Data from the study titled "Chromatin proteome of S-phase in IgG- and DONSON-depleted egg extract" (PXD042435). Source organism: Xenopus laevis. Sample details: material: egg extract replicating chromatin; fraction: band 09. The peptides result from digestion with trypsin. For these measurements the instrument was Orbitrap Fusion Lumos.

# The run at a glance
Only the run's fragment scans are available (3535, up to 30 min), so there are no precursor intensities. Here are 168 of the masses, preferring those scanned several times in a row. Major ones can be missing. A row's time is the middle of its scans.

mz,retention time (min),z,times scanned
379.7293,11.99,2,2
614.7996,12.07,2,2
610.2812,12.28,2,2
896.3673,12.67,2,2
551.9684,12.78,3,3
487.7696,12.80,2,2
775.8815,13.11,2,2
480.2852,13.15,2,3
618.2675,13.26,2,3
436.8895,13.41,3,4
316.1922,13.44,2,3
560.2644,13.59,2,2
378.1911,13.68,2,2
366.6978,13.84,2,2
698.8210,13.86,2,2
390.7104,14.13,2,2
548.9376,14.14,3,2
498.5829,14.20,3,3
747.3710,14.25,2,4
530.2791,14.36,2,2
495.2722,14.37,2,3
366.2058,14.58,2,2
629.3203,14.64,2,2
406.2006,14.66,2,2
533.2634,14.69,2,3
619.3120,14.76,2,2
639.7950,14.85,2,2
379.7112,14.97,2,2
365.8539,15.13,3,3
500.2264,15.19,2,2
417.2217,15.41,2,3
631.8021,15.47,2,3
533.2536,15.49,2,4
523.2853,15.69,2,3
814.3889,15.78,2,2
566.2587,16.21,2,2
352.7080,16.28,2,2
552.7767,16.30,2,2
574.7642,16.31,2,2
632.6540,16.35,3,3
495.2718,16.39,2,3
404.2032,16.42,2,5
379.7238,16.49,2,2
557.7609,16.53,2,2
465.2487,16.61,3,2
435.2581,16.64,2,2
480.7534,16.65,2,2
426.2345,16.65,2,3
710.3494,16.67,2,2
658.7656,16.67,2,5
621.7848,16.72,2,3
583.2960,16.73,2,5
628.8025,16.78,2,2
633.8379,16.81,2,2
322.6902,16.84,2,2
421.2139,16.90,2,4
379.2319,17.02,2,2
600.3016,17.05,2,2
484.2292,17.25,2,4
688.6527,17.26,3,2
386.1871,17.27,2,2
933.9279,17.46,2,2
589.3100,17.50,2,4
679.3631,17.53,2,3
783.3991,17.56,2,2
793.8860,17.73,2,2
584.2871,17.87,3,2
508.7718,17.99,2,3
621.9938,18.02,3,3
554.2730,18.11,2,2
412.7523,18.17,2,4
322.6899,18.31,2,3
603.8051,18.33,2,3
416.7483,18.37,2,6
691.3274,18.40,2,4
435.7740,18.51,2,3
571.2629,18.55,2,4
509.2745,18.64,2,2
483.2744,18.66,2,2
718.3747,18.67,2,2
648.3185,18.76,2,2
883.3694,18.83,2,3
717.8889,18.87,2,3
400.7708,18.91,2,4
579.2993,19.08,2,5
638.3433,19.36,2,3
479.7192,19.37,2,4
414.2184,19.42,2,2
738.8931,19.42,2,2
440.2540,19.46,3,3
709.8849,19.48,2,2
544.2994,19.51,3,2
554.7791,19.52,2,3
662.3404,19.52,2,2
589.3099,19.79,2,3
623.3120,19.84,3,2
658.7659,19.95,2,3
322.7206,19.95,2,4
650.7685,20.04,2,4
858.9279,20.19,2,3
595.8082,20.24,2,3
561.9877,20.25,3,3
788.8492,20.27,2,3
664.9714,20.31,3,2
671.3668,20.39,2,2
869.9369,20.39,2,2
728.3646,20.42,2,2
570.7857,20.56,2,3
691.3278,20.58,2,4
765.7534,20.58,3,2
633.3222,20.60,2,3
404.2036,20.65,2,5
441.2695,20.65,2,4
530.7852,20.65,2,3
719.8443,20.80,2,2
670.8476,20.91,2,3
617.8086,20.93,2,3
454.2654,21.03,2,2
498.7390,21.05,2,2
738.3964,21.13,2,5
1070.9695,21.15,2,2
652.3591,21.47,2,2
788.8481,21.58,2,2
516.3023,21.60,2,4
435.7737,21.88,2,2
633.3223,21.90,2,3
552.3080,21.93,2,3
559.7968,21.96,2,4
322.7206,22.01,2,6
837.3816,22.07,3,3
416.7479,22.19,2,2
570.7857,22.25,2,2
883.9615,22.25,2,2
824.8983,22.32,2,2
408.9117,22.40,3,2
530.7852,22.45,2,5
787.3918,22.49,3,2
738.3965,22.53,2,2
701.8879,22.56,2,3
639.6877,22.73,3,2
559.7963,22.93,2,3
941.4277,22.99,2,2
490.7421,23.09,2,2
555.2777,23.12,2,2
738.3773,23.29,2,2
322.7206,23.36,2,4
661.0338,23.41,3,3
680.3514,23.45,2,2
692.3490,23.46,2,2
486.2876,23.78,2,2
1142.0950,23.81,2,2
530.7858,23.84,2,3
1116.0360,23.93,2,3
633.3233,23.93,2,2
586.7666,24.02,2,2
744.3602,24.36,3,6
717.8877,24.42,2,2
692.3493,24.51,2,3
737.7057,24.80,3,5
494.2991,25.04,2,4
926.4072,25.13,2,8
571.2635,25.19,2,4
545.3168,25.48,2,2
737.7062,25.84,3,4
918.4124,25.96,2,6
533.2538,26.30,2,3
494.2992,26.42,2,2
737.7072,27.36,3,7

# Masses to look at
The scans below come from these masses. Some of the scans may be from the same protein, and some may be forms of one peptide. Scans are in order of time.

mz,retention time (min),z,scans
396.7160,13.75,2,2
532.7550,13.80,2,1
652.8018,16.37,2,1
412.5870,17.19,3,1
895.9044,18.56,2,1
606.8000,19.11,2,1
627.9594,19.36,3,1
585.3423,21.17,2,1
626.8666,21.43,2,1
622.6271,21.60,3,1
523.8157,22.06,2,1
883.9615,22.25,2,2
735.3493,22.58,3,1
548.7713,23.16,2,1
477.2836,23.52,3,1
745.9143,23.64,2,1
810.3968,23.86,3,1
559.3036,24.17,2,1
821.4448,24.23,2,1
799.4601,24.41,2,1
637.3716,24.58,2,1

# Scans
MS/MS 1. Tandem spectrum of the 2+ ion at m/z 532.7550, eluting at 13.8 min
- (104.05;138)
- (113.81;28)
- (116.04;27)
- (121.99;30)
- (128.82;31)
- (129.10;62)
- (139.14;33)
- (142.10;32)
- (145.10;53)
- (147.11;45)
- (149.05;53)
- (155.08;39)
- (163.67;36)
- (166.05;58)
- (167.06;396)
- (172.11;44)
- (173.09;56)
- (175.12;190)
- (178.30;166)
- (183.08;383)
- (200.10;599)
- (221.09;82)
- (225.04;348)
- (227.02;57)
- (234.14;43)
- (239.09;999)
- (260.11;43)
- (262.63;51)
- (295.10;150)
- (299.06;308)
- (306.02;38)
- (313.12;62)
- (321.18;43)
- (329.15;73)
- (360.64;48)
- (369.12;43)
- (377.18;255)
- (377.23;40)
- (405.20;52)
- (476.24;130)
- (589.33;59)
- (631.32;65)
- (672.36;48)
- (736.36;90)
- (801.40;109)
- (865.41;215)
Peak identities:
ion	m/z
y1	175.12
y3	377.18
y4	476.24
y5	589.33
y6	736.36
y7	865.41
b2	200.10
b3	329.15
b2-NH3	183.08
a2	172.11
M immonium	104.05
Candidate sequences:
1) AQEM[+15.9949]LVSDR 99%

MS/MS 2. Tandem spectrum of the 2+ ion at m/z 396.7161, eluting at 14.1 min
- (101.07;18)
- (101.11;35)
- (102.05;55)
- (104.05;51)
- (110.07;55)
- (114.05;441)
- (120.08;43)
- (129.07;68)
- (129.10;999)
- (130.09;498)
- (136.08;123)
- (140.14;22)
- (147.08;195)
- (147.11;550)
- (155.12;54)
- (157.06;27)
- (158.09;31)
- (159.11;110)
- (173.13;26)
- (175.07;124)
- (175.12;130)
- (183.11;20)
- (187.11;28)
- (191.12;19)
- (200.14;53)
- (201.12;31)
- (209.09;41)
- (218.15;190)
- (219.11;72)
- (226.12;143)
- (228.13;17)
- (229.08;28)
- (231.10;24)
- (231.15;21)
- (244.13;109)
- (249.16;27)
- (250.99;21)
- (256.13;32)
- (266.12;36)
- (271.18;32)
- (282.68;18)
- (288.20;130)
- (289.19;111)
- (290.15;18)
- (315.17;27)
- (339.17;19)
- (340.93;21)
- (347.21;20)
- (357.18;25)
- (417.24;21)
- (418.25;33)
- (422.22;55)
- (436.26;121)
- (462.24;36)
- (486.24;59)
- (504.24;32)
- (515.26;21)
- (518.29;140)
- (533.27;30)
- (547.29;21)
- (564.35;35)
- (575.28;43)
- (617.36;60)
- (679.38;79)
Peak identities:
ion	m/z
y1	147.11
y2	218.15
y3	289.19
y4	436.26
y5	564.35
y5²⁺	282.68
y6	679.38
b1	114.05
b2	229.08
b3	357.18
b4	504.24
b5	575.28
y1-H2O	129.10
y1-NH3	130.09
y2-H2O	200.14
y2-NH3	201.12
y3-H2O	271.18
y4-H2O	418.25
b3-H2O	339.17
b4-H2O	486.24
a5	547.29
internal FA-CO	191.12
internal FA	219.11
internal DK	244.13
internal FAA	290.15
internal KFA	347.21
internal DKFA	462.24
K immonium	101.11
F immonium	120.08
Candidate sequences:
1) [+42.0106]-ADKFAAK 99%

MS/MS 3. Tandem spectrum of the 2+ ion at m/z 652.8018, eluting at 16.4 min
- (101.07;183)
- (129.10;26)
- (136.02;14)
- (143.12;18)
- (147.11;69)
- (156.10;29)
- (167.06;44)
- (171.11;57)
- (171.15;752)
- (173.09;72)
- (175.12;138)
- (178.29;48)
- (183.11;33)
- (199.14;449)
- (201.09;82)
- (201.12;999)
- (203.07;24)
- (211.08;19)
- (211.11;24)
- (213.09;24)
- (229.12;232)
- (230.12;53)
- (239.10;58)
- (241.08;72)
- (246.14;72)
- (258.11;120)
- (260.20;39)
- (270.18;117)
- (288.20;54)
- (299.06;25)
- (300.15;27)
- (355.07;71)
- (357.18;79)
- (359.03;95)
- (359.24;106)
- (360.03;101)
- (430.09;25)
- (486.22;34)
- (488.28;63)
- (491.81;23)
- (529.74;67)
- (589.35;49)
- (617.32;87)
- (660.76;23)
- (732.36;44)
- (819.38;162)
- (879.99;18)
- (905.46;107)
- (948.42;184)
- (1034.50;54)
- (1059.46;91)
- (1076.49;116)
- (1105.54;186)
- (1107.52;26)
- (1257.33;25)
Peak identities:
ion	m/z
y1	175.12
y2	288.20
y3	359.24
y4	488.28
y5	617.32
y6	732.36
y7	819.38
y8	948.42
y9	1076.49
b2	229.12
b3	357.18
b4	486.22
y9-NH3	1059.46
y9-H2O²⁺	529.74
b2-H2O	211.11
a2	201.12
internal EA-CO	173.09
internal EA	201.09
internal SD	203.07
internal QE-CO	230.12
internal QE	258.11
Q immonium	101.07
Candidate sequences:
1) DIQESDEEALR 99%

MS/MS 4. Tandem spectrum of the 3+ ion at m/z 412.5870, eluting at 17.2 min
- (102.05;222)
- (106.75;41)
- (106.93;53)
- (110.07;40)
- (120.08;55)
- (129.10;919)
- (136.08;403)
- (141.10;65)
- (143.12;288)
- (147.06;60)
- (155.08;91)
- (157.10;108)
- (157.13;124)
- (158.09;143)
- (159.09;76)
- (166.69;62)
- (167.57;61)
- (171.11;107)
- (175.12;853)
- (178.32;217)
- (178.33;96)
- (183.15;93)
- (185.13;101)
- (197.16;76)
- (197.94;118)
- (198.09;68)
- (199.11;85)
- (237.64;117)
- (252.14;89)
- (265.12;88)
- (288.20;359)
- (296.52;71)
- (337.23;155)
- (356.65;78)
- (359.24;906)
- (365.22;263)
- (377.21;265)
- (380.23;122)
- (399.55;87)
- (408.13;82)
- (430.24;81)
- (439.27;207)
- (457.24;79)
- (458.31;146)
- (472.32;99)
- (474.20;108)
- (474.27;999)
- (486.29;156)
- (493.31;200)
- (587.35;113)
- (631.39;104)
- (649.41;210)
Peak identities:
ion	m/z
y1	175.12
y3	377.21
y4	474.27
y4²⁺	237.64
y5	587.35
b2	157.10
b5	439.27
b7	649.41
y1-NH3	158.09
y4-NH3	457.24
b4-NH3	365.22
b7-H2O	631.39
a2	129.10
internal PG	155.08
internal PT-CO	171.11
internal PT	199.11
internal PGP	252.14
internal KPGP	380.23
Candidate sequences:
1) GVKPGPILPTTR 99%

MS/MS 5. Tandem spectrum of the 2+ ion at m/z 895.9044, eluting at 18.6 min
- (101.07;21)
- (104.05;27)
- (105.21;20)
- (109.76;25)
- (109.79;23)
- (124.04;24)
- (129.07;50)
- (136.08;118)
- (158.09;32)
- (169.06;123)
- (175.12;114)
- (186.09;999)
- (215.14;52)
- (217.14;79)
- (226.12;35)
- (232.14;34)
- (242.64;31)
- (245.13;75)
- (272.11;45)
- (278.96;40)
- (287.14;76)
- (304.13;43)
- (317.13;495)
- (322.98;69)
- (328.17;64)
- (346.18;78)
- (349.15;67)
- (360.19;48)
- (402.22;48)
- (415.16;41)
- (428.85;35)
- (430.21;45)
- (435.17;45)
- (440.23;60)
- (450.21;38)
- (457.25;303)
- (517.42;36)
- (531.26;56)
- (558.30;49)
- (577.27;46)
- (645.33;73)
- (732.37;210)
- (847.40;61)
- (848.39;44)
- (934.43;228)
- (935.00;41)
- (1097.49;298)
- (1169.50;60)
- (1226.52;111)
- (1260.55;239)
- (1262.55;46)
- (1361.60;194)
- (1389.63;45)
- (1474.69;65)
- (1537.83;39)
Peak identities:
ion	m/z
y1	175.12
y2	232.14
y3	360.19
y4	457.25
y5	558.30
y6	645.33
y7	732.37
y8	847.40
y9	934.43
y10	1097.49
y11	1260.55
y12	1361.60
y13	1474.69
b2	186.09
b3	317.13
b4	430.21
b5	531.26
y4-NH3	440.23
b2-NH3	169.06
a2	158.09
a4	402.22
internal LT	215.14
internal ML-CO	217.14
internal PQ	226.12
internal ML	245.13
internal MLT-H2O	328.17
internal MLT	346.18
Q immonium	101.07
M immonium	104.05
Y immonium	136.08
Candidate sequences:
1) GQMLTYYSDSSTPQGR 99%

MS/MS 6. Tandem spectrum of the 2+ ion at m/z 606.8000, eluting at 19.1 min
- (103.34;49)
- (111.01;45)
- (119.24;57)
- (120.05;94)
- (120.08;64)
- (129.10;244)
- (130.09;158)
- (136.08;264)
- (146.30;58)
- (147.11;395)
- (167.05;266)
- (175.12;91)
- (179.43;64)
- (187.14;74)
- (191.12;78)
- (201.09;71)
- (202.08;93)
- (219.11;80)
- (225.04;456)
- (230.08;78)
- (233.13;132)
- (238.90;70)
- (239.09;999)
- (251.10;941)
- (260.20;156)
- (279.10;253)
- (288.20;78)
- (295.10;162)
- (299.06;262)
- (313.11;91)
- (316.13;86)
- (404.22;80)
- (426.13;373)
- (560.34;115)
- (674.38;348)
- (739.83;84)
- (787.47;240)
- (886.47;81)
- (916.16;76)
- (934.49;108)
Peak identities:
ion	m/z
y1	147.11
y2	260.20
y5	560.34
y6	674.38
y7	787.47
y8	934.49
b2	279.10
b3	426.13
y1-H2O	129.10
y1-NH3	130.09
a2	251.10
internal NS	202.08
internal NSN	316.13
Y immonium	136.08
Candidate sequences:
1) DYM[+15.9949]INSNVIK 99%

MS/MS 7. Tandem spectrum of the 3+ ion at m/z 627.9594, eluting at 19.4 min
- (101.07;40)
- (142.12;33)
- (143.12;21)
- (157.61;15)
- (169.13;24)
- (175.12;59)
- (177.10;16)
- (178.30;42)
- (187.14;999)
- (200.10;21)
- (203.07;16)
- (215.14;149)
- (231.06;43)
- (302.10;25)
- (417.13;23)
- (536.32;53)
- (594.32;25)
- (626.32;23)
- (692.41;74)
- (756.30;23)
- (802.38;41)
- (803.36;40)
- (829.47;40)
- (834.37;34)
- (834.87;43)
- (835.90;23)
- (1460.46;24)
Peak identities:
ion	m/z
y1	175.12
y4	536.32
y6	692.41
y7	829.47
y11²⁺	626.32
y15²⁺	834.37
b2	215.14
y15-CH4SO²⁺	802.38
a2	187.14
internal DS	203.07
internal DD	231.06
internal DDA	302.10
internal DDAD	417.13
y15²⁺ iso1	834.87
Candidate sequences:
1) TIDDADSSTM[+15.9949]HGVTFLR 90%

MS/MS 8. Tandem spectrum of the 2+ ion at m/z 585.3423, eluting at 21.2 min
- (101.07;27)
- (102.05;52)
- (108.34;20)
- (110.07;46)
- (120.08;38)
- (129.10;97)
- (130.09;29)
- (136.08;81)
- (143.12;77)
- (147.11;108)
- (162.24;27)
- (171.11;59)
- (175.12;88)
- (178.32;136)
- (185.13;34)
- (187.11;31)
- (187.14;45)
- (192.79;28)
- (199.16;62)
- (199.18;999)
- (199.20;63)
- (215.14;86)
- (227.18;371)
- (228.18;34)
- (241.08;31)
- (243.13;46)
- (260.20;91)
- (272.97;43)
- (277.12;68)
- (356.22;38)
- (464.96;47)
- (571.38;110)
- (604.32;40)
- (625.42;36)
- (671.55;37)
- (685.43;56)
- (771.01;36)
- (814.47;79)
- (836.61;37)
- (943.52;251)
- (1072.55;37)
Peak identities:
ion	m/z
y1	147.11
y2	260.20
y5	571.38
y6	685.43
y7	814.47
y8	943.52
b2	227.18
b3	356.22
y1-H2O	129.10
y1-NH3	130.09
a2	199.18
internal TI-CO	187.14
internal TI	215.14
internal LE	243.13
E immonium	102.05
b2 iso1	228.18
Candidate sequences:
1) LLEENPTILK 90%

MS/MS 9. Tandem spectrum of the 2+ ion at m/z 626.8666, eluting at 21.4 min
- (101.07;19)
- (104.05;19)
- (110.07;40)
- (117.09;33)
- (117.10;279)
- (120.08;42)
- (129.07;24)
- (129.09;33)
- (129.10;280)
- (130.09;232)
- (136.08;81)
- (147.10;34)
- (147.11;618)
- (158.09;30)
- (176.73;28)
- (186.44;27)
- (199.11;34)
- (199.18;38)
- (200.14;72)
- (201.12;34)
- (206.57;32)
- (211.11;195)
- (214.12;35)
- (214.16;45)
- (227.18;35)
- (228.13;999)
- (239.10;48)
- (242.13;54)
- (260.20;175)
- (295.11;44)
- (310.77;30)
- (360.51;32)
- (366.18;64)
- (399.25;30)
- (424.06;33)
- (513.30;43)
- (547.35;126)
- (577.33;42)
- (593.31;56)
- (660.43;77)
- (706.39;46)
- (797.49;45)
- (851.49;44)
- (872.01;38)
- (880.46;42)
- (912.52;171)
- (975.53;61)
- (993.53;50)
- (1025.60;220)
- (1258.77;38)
Peak identities:
ion	m/z
y1	147.11
y2	260.20
y5	547.35
y6	660.43
y7	797.49
y7²⁺	399.25
y8	912.52
y9	1025.60
y9²⁺	513.30
y10²⁺	577.33
b2	228.13
b5	593.31
b6	706.39
b9	993.53
y1-H2O	129.10
y1-NH3	130.09
b2-NH3	211.11
b9-H2O	975.53
a2	200.14
internal LI-CO	199.18
internal IS	201.12
internal LI	227.18
internal IDH	366.18
Q immonium	101.07
H immonium	110.07
Candidate sequences:
1) VQIDHISSLIK 99%

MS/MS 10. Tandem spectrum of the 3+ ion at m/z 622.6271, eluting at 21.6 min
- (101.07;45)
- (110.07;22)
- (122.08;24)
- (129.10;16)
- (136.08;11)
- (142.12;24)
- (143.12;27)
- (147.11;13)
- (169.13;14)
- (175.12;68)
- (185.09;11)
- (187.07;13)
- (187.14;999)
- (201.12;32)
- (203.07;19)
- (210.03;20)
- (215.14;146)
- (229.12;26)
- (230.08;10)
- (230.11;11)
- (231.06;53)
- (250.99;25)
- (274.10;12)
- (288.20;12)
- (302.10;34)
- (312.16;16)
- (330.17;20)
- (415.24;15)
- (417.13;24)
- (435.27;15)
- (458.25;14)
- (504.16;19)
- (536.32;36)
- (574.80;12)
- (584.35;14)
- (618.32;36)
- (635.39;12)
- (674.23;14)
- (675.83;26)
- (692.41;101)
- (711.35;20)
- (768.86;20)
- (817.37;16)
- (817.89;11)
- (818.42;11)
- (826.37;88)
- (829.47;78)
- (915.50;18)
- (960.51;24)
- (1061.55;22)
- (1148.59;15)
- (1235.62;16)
Against scan 7, this peptide measures about 16.00 Da lighter. The peaks in common include that scan's b2, y1, y4, y6 and y7. Moved by the same mass, divided by the ion's charge: that scan's y11²⁺ to 618.32, y15²⁺ to 826.37.
Peak identities:
ion	m/z
y1	175.12
y2	288.20
y3	435.27
y4	536.32
y5	635.39
y6	692.41
y7	829.47
y7²⁺	415.24
y8	960.51
y9	1061.55
y10	1148.59
y10²⁺	574.80
y11	1235.62
y11²⁺	618.32
y12²⁺	675.83
y13²⁺	711.35
y14²⁺	768.86
y15²⁺	826.37
b2	215.14
b3	330.17
y15-H2O²⁺	817.37
b3-H2O	312.16
a2	187.14
internal DA	187.07
internal VT	201.12
internal DS	203.07
internal ID	229.12
internal DD	231.06
internal ADS	274.10
internal DDA	302.10
internal DDAD	417.13
H immonium	110.07
Candidate sequences:
1) TIDDADSSTMHGVTFLR 99%

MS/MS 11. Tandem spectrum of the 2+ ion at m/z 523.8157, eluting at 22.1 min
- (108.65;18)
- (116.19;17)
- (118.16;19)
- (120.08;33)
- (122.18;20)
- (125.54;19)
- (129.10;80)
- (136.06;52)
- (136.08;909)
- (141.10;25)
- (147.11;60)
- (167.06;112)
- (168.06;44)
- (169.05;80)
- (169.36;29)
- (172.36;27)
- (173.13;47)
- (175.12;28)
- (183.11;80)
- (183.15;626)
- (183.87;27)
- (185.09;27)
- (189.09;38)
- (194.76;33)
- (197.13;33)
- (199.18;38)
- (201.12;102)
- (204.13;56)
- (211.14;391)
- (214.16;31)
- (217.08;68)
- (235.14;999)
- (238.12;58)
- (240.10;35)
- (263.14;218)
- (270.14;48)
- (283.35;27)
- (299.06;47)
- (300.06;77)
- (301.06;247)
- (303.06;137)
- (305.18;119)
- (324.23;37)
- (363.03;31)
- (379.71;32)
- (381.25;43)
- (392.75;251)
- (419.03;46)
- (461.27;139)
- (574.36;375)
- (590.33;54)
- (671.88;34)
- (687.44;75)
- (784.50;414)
Peak identities:
ion	m/z
y1	147.11
y2	204.13
y3	305.18
y5	461.27
y6	574.36
y7	687.44
y8	784.50
y8²⁺	392.75
b2	263.14
y1-H2O	129.10
a2	235.14
internal VT-CO	173.13
internal VT-H2O	183.11
internal PI-CO	183.15
internal VT	201.12
internal PI	211.14
internal PIL	324.23
internal PILG	381.25
Y immonium	136.08
Candidate sequences:
1) VYPILGVTGK 99%

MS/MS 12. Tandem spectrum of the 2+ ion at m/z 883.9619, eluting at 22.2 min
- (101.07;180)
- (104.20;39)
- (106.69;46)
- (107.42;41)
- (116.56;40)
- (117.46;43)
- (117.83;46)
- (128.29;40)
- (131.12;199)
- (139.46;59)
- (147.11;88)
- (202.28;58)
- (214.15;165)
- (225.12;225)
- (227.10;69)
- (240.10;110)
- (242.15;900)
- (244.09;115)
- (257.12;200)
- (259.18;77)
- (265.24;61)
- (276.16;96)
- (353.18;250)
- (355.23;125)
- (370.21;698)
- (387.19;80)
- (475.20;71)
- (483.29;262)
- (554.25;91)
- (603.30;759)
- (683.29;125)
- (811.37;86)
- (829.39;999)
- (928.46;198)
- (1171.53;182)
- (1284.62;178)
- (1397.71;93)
Peak identities:
ion	m/z
y1	147.11
y2	276.16
y5	603.30
y7	829.39
y8	928.46
y12	1397.71
b2	242.15
b3	370.21
b4	483.29
y3-H2O	387.19
b2-NH3	225.12
b3-NH3	353.18
a2	214.15
internal PE	227.10
internal NE	244.09
internal QQ	257.12
internal QLL	355.23
internal PEPTE	554.25
Q immonium	101.07
Candidate sequences:
1) LQQLLNEVPEPTEEK 99%

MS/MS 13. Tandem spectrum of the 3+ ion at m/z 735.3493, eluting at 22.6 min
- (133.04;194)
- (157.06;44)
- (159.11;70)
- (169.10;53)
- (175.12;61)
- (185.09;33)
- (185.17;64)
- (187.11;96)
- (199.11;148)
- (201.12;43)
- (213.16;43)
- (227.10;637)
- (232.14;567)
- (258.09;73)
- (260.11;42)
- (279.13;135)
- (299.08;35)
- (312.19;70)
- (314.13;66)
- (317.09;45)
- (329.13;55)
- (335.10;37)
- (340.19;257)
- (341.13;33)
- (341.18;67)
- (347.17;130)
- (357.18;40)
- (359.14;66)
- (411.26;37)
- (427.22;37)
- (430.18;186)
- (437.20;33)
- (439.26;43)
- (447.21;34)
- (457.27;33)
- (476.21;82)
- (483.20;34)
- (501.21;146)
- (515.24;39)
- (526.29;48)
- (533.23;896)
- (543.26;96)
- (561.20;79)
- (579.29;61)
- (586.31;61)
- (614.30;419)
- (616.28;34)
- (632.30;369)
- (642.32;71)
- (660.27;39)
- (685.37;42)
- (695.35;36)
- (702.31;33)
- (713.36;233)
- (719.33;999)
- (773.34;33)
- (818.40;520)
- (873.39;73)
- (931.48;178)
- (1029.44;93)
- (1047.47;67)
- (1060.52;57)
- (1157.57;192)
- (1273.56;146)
Peak identities:
ion	m/z
y1	175.12
y2	232.14
y3	347.17
y4	476.21
y5	533.23
y6	632.30
y7	719.33
y8	818.40
y9	931.48
y10	1060.52
y11	1157.57
y11²⁺	579.29
b2	169.10
b3	329.13
b4	430.18
b5	501.21
b6	614.30
b7	713.36
b8	873.39
b12	1273.56
y7-NH3	702.31
b5-H2O	483.20
b7-H2O	695.35
b10-H2O	1029.44
a7	685.37
internal VS-CO	159.11
internal SP	185.09
internal IV-CO	185.17
internal VS	187.11
internal PE-CO	199.11
internal IV	213.16
internal PE	227.10
internal PC[+57.0215]	258.09
internal VC[+57.0215]	260.11
internal SPE	314.13
internal C[+57.0215]SS-H2O	317.09
internal C[+57.0215]SS	335.10
internal PEI	340.19
internal PC[+57.0215]T-H2O	341.13
internal PC[+57.0215]T	359.14
internal PEIV	439.26
internal PC[+57.0215]TAI	543.26
internal PC[+57.0215]TAIV	642.32
C(cam) immonium	133.04
Candidate sequences:
1) APC[+57.0215]TAIVC[+57.0215]SSPEIVSVGEDGR 99%

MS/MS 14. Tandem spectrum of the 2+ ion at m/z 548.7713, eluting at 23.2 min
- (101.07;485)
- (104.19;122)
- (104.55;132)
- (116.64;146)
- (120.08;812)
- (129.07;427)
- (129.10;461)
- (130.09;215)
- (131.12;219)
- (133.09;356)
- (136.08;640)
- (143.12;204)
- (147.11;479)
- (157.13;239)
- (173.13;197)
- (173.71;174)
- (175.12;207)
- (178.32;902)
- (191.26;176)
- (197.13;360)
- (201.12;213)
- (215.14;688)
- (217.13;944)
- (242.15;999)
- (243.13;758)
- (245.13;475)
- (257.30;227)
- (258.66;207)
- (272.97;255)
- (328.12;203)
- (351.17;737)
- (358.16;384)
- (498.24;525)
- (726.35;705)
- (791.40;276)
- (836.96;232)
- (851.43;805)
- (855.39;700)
Peak identities:
ion	m/z
y1	147.11
y3	351.17
y4	498.24
y6	726.35
y7	855.39
b2	129.07
b3	242.15
y1-H2O	129.10
y1-NH3	130.09
y7-CH4SO	791.40
a2	101.07
internal LED	358.16
F immonium	120.08
Candidate sequences:
1) GALEDIFGM[+15.9949]K 99%

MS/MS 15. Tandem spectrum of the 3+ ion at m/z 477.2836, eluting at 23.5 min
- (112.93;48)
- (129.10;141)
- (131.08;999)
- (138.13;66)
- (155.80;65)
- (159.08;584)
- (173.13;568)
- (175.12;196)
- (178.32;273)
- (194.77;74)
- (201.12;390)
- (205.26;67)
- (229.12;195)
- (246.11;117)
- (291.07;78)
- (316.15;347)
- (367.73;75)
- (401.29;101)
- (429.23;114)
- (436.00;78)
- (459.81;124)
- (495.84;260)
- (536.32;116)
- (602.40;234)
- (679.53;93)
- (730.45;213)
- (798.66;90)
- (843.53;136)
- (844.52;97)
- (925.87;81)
Peak identities:
ion	m/z
y1	175.12
y5	602.40
y6	730.45
y7	843.53
y9²⁺	536.32
b2	159.08
b3	246.11
a2	131.08
internal SI-CO	173.13
internal SI	201.12
internal ID	229.12
internal SID	316.15
internal SIDI	429.23
Candidate sequences:
1) SASIDILQSIVKR 99%

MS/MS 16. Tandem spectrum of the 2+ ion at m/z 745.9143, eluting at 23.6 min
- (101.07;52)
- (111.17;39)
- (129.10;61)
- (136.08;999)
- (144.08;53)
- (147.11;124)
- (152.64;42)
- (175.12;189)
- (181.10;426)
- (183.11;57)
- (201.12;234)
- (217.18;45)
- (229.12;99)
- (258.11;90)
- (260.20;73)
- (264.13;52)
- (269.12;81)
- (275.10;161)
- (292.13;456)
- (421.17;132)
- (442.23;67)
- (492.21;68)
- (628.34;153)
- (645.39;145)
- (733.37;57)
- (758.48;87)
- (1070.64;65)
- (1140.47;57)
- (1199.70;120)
Peak identities:
ion	m/z
y1	147.11
y2	260.20
y6	645.39
y7	758.48
y10	1070.64
y11	1199.70
b2	292.13
b3	421.17
b4	492.21
y1-H2O	129.10
b2-NH3	275.10
a2	264.13
internal QE	258.11
internal QEAL	442.23
Q immonium	101.07
Y immonium	136.08
Candidate sequences:
1) YQEALQLGSQLLK 99%

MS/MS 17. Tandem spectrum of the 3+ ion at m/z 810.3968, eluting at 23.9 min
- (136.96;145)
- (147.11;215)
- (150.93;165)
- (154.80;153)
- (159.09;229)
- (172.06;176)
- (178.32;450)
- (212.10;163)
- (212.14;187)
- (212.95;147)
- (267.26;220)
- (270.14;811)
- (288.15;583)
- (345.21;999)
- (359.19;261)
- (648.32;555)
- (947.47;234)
Peak identities:
ion	m/z
y1	147.11
y3	345.21
y6	648.32
y8	947.47
b3	288.15
b4	359.19
b3-H2O	270.14
internal PN	212.10
W immonium	159.09
Candidate sequences:
1) SSIAPPNANQSLAC[+57.0215]AWLSTDPTK 90%

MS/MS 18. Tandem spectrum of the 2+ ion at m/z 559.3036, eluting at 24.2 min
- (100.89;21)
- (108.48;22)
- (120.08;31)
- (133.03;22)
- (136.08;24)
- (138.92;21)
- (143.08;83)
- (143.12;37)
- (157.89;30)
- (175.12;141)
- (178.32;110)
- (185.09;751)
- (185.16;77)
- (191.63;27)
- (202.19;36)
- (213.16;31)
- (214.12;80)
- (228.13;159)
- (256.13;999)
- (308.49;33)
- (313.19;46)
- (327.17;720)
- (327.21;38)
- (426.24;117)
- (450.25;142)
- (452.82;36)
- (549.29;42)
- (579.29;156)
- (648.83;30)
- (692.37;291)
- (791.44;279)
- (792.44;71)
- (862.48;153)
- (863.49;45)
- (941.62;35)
Peak identities:
ion	m/z
y1	175.12
y3	450.25
y4	579.29
y5	692.37
y6	791.44
y7	862.48
b2	185.09
b3	256.13
b4	327.17
b5	426.24
a3	228.13
internal AA	143.08
internal VI-CO	185.16
internal VI	213.16
internal AAA	214.12
internal AAAV	313.19
F immonium	120.08
Candidate sequences:
1) [+42.0106]-AAAAVIEFQR 99%

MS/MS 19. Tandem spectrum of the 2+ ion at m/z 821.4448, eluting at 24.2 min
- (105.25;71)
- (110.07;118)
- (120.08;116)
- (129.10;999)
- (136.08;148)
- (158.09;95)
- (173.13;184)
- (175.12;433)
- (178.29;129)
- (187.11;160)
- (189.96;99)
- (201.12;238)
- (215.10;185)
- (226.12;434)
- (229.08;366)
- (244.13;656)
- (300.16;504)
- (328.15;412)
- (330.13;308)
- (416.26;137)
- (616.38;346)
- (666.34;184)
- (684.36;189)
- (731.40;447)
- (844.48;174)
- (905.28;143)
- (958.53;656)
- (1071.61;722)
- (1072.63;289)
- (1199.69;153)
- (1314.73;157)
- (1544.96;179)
Peak identities:
ion	m/z
y1	175.12
y3	416.26
y5	616.38
y6	731.40
y7	844.48
y8	958.53
y9	1071.61
y10	1199.69
y11	1314.73
b2	229.08
b3	328.15
b6	684.36
y1-NH3	158.09
b6-H2O	666.34
a3	300.16
internal SI-CO	173.13
internal DV-CO	187.11
internal SI	201.12
internal DV	215.10
internal DK	244.13
internal DVD	330.13
Candidate sequences:
1) [+42.0106]-ADVDKLNIDSIIQR 99%

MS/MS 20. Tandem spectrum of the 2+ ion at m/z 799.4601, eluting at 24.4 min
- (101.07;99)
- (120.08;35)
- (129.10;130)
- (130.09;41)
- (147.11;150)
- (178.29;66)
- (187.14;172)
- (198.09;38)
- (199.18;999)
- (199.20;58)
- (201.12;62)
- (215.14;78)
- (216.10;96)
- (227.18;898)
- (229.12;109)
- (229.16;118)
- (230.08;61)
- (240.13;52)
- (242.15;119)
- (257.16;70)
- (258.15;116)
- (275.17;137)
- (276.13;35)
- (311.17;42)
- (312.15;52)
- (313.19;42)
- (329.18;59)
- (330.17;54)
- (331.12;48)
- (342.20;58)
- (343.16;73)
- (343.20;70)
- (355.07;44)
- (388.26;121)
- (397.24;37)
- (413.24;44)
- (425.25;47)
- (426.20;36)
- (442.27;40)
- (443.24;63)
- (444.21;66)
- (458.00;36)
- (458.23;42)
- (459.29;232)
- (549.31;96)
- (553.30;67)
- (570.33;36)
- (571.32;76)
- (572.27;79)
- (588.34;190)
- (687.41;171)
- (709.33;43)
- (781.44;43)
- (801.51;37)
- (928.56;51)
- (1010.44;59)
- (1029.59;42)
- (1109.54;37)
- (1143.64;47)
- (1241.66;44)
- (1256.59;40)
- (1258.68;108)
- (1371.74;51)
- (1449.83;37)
Peak identities:
ion	m/z
y1	147.11
y2	275.17
y3	388.26
y4	459.29
y5	588.34
y6	687.41
y8	928.56
y9	1029.59
y10	1143.64
y11	1258.68
y12	1371.74
b2	227.18
y1-H2O	129.10
y1-NH3	130.09
y2-H2O	257.16
y2-NH3	258.15
y4-NH3	442.27
y5-H2O	570.33
y5-NH3	571.32
y11-NH3	1241.66
a2	199.18
internal NT-H2O	198.09
internal LD-CO	201.12
internal NT	216.10
internal LD	229.12
internal DN	230.08
internal QI	242.15
internal ALQ	313.19
internal DNT	331.12
internal LLD	342.20
internal LDN	343.16
internal TQI	343.20
internal IVEA	413.24
internal LDNT	444.21
Q immonium	101.07
Candidate sequences:
1) LLLDNTQIVEALQK 99%

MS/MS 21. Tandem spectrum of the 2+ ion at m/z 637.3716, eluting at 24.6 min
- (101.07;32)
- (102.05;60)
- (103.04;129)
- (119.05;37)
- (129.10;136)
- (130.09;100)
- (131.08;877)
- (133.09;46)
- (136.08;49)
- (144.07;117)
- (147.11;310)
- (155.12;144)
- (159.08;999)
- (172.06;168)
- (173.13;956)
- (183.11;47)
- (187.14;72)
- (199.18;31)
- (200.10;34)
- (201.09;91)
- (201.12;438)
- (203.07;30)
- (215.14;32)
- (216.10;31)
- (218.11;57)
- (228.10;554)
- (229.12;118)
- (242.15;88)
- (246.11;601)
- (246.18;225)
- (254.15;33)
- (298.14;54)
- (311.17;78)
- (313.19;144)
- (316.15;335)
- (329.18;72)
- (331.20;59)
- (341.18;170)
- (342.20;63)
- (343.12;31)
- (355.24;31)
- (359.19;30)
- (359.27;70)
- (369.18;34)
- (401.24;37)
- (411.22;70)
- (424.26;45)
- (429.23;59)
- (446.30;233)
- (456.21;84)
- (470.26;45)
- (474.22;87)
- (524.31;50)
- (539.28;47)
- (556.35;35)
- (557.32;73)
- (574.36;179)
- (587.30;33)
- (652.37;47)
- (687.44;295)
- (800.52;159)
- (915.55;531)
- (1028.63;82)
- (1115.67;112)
Relative to scan 15, the neutral mass is about 156.10 Da lighter. Shared peaks include scan 15's b2 and b3. Shifted by that mass: scan 15's y5 to 446.30 (y4 here), y6 to 574.36 (y5 here), y7 to 687.44 (y6 here).
Peak identities:
ion	m/z
y1	147.11
y2	246.18
y3	359.27
y4	446.30
y5	574.36
y6	687.44
y7	800.52
y8	915.55
y9	1028.63
y10	1115.67
b2	159.08
b3	246.11
b4	359.19
b5	474.22
b6	587.30
y1-H2O	129.10
y1-NH3	130.09
y5-H2O	556.35
b3-H2O	228.10
b4-H2O	341.18
b5-H2O	456.21
a2	131.08
a3	218.11
a4	331.20
internal SI-CO	173.13
internal SI-H2O	183.11
internal SI	201.12
internal QS	216.10
internal ID	229.12
internal LQ	242.15
internal SID-H2O	298.14
internal LQS-H2O	311.17
internal SID	316.15
internal LQS	329.18
internal IDI	342.20
internal ILQ	355.24
internal SIDI	429.23
internal DILQ	470.26
Q immonium	101.07
Candidate sequences:
1) SASIDILQSIVK 99%

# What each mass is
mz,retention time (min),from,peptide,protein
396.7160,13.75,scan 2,[+42.0106]-ADKFAAK,nup43.S
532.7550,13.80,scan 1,AQEM[+15.9949]LVSDR,psmd11.L
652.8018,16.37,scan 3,DIQESDEEALR,psmd11.L
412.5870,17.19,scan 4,GVKPGPILPTTR,elk4.S
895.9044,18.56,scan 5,GQMLTYYSDSSTPQGR,upk1a.L
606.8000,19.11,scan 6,DYM[+15.9949]INSNVIK,upk1a.L
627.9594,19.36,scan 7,TIDDADSSTM[+15.9949]HGVTFLR,nup43.S
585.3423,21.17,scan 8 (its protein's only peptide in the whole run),LLEENPTILK,Tropomodulin 2 (A0A974DCJ1) (rests on one peptide)
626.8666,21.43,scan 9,VQIDHISSLIK,psmd11.L
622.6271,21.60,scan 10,TIDDADSSTMHGVTFLR,nup43.S
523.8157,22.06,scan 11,VYPILGVTGK,upk1a.L
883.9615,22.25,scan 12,LQQLLNEVPEPTEEK,elk4.S
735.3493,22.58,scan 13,APC[+57.0215]TAIVC[+57.0215]SSPEIVSVGEDGR,nup43.S
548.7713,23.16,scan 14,GALEDIFGM[+15.9949]K,orc4
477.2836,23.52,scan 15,SASIDILQSIVKR,psmd11.L
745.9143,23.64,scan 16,YQEALQLGSQLLK,a variant or close relative of psmd11.L
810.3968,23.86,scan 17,SSIAPPNANQSLAC[+57.0215]AWLSTDPTK,nup43.S
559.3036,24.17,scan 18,[+42.0106]-AAAAVIEFQR,psmd11.L
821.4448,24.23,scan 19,[+42.0106]-ADVDKLNIDSIIQR,ppp1cc-a (or a close relative)
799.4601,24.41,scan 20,LLLDNTQIVEALQK,orc4
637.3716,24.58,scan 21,SASIDILQSIVK,psmd11.L

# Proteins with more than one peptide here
- Scans 1, 3, 9, 15, 16, 18 and 21: 7 peptides of PCI domain-containing protein (psmd11.L, A0A974BWF1) or of its close relatives.
- Scans 2, 7, 10, 13 and 17: 4 peptides of MGC154553 protein (nup43.S, Q05AW3). These scans cover residues 2-8, 129-149, 163-179 and 310-332 of its 375 residues.
- Scans 4 and 12: 2 peptides of ELK4, ETS transcription factor S homeolog isoform X1 (elk4.S, A0A8J1MC10). These scans cover residues 368-379 and 386-400 of its 660 residues.
- Scans 5, 6 and 11: 3 peptides of Uroplakin 1A L homeolog isoform X1 (upk1a.L, A0A1L8FPJ0). These scans cover residues 41-50 and 112-137 of its 252 residues.
- Scans 14 and 20: 2 peptides of Origin recognition complex subunit 4 (orc4, O93479). These scans cover residues 77-86 and 402-415 of its 432 residues.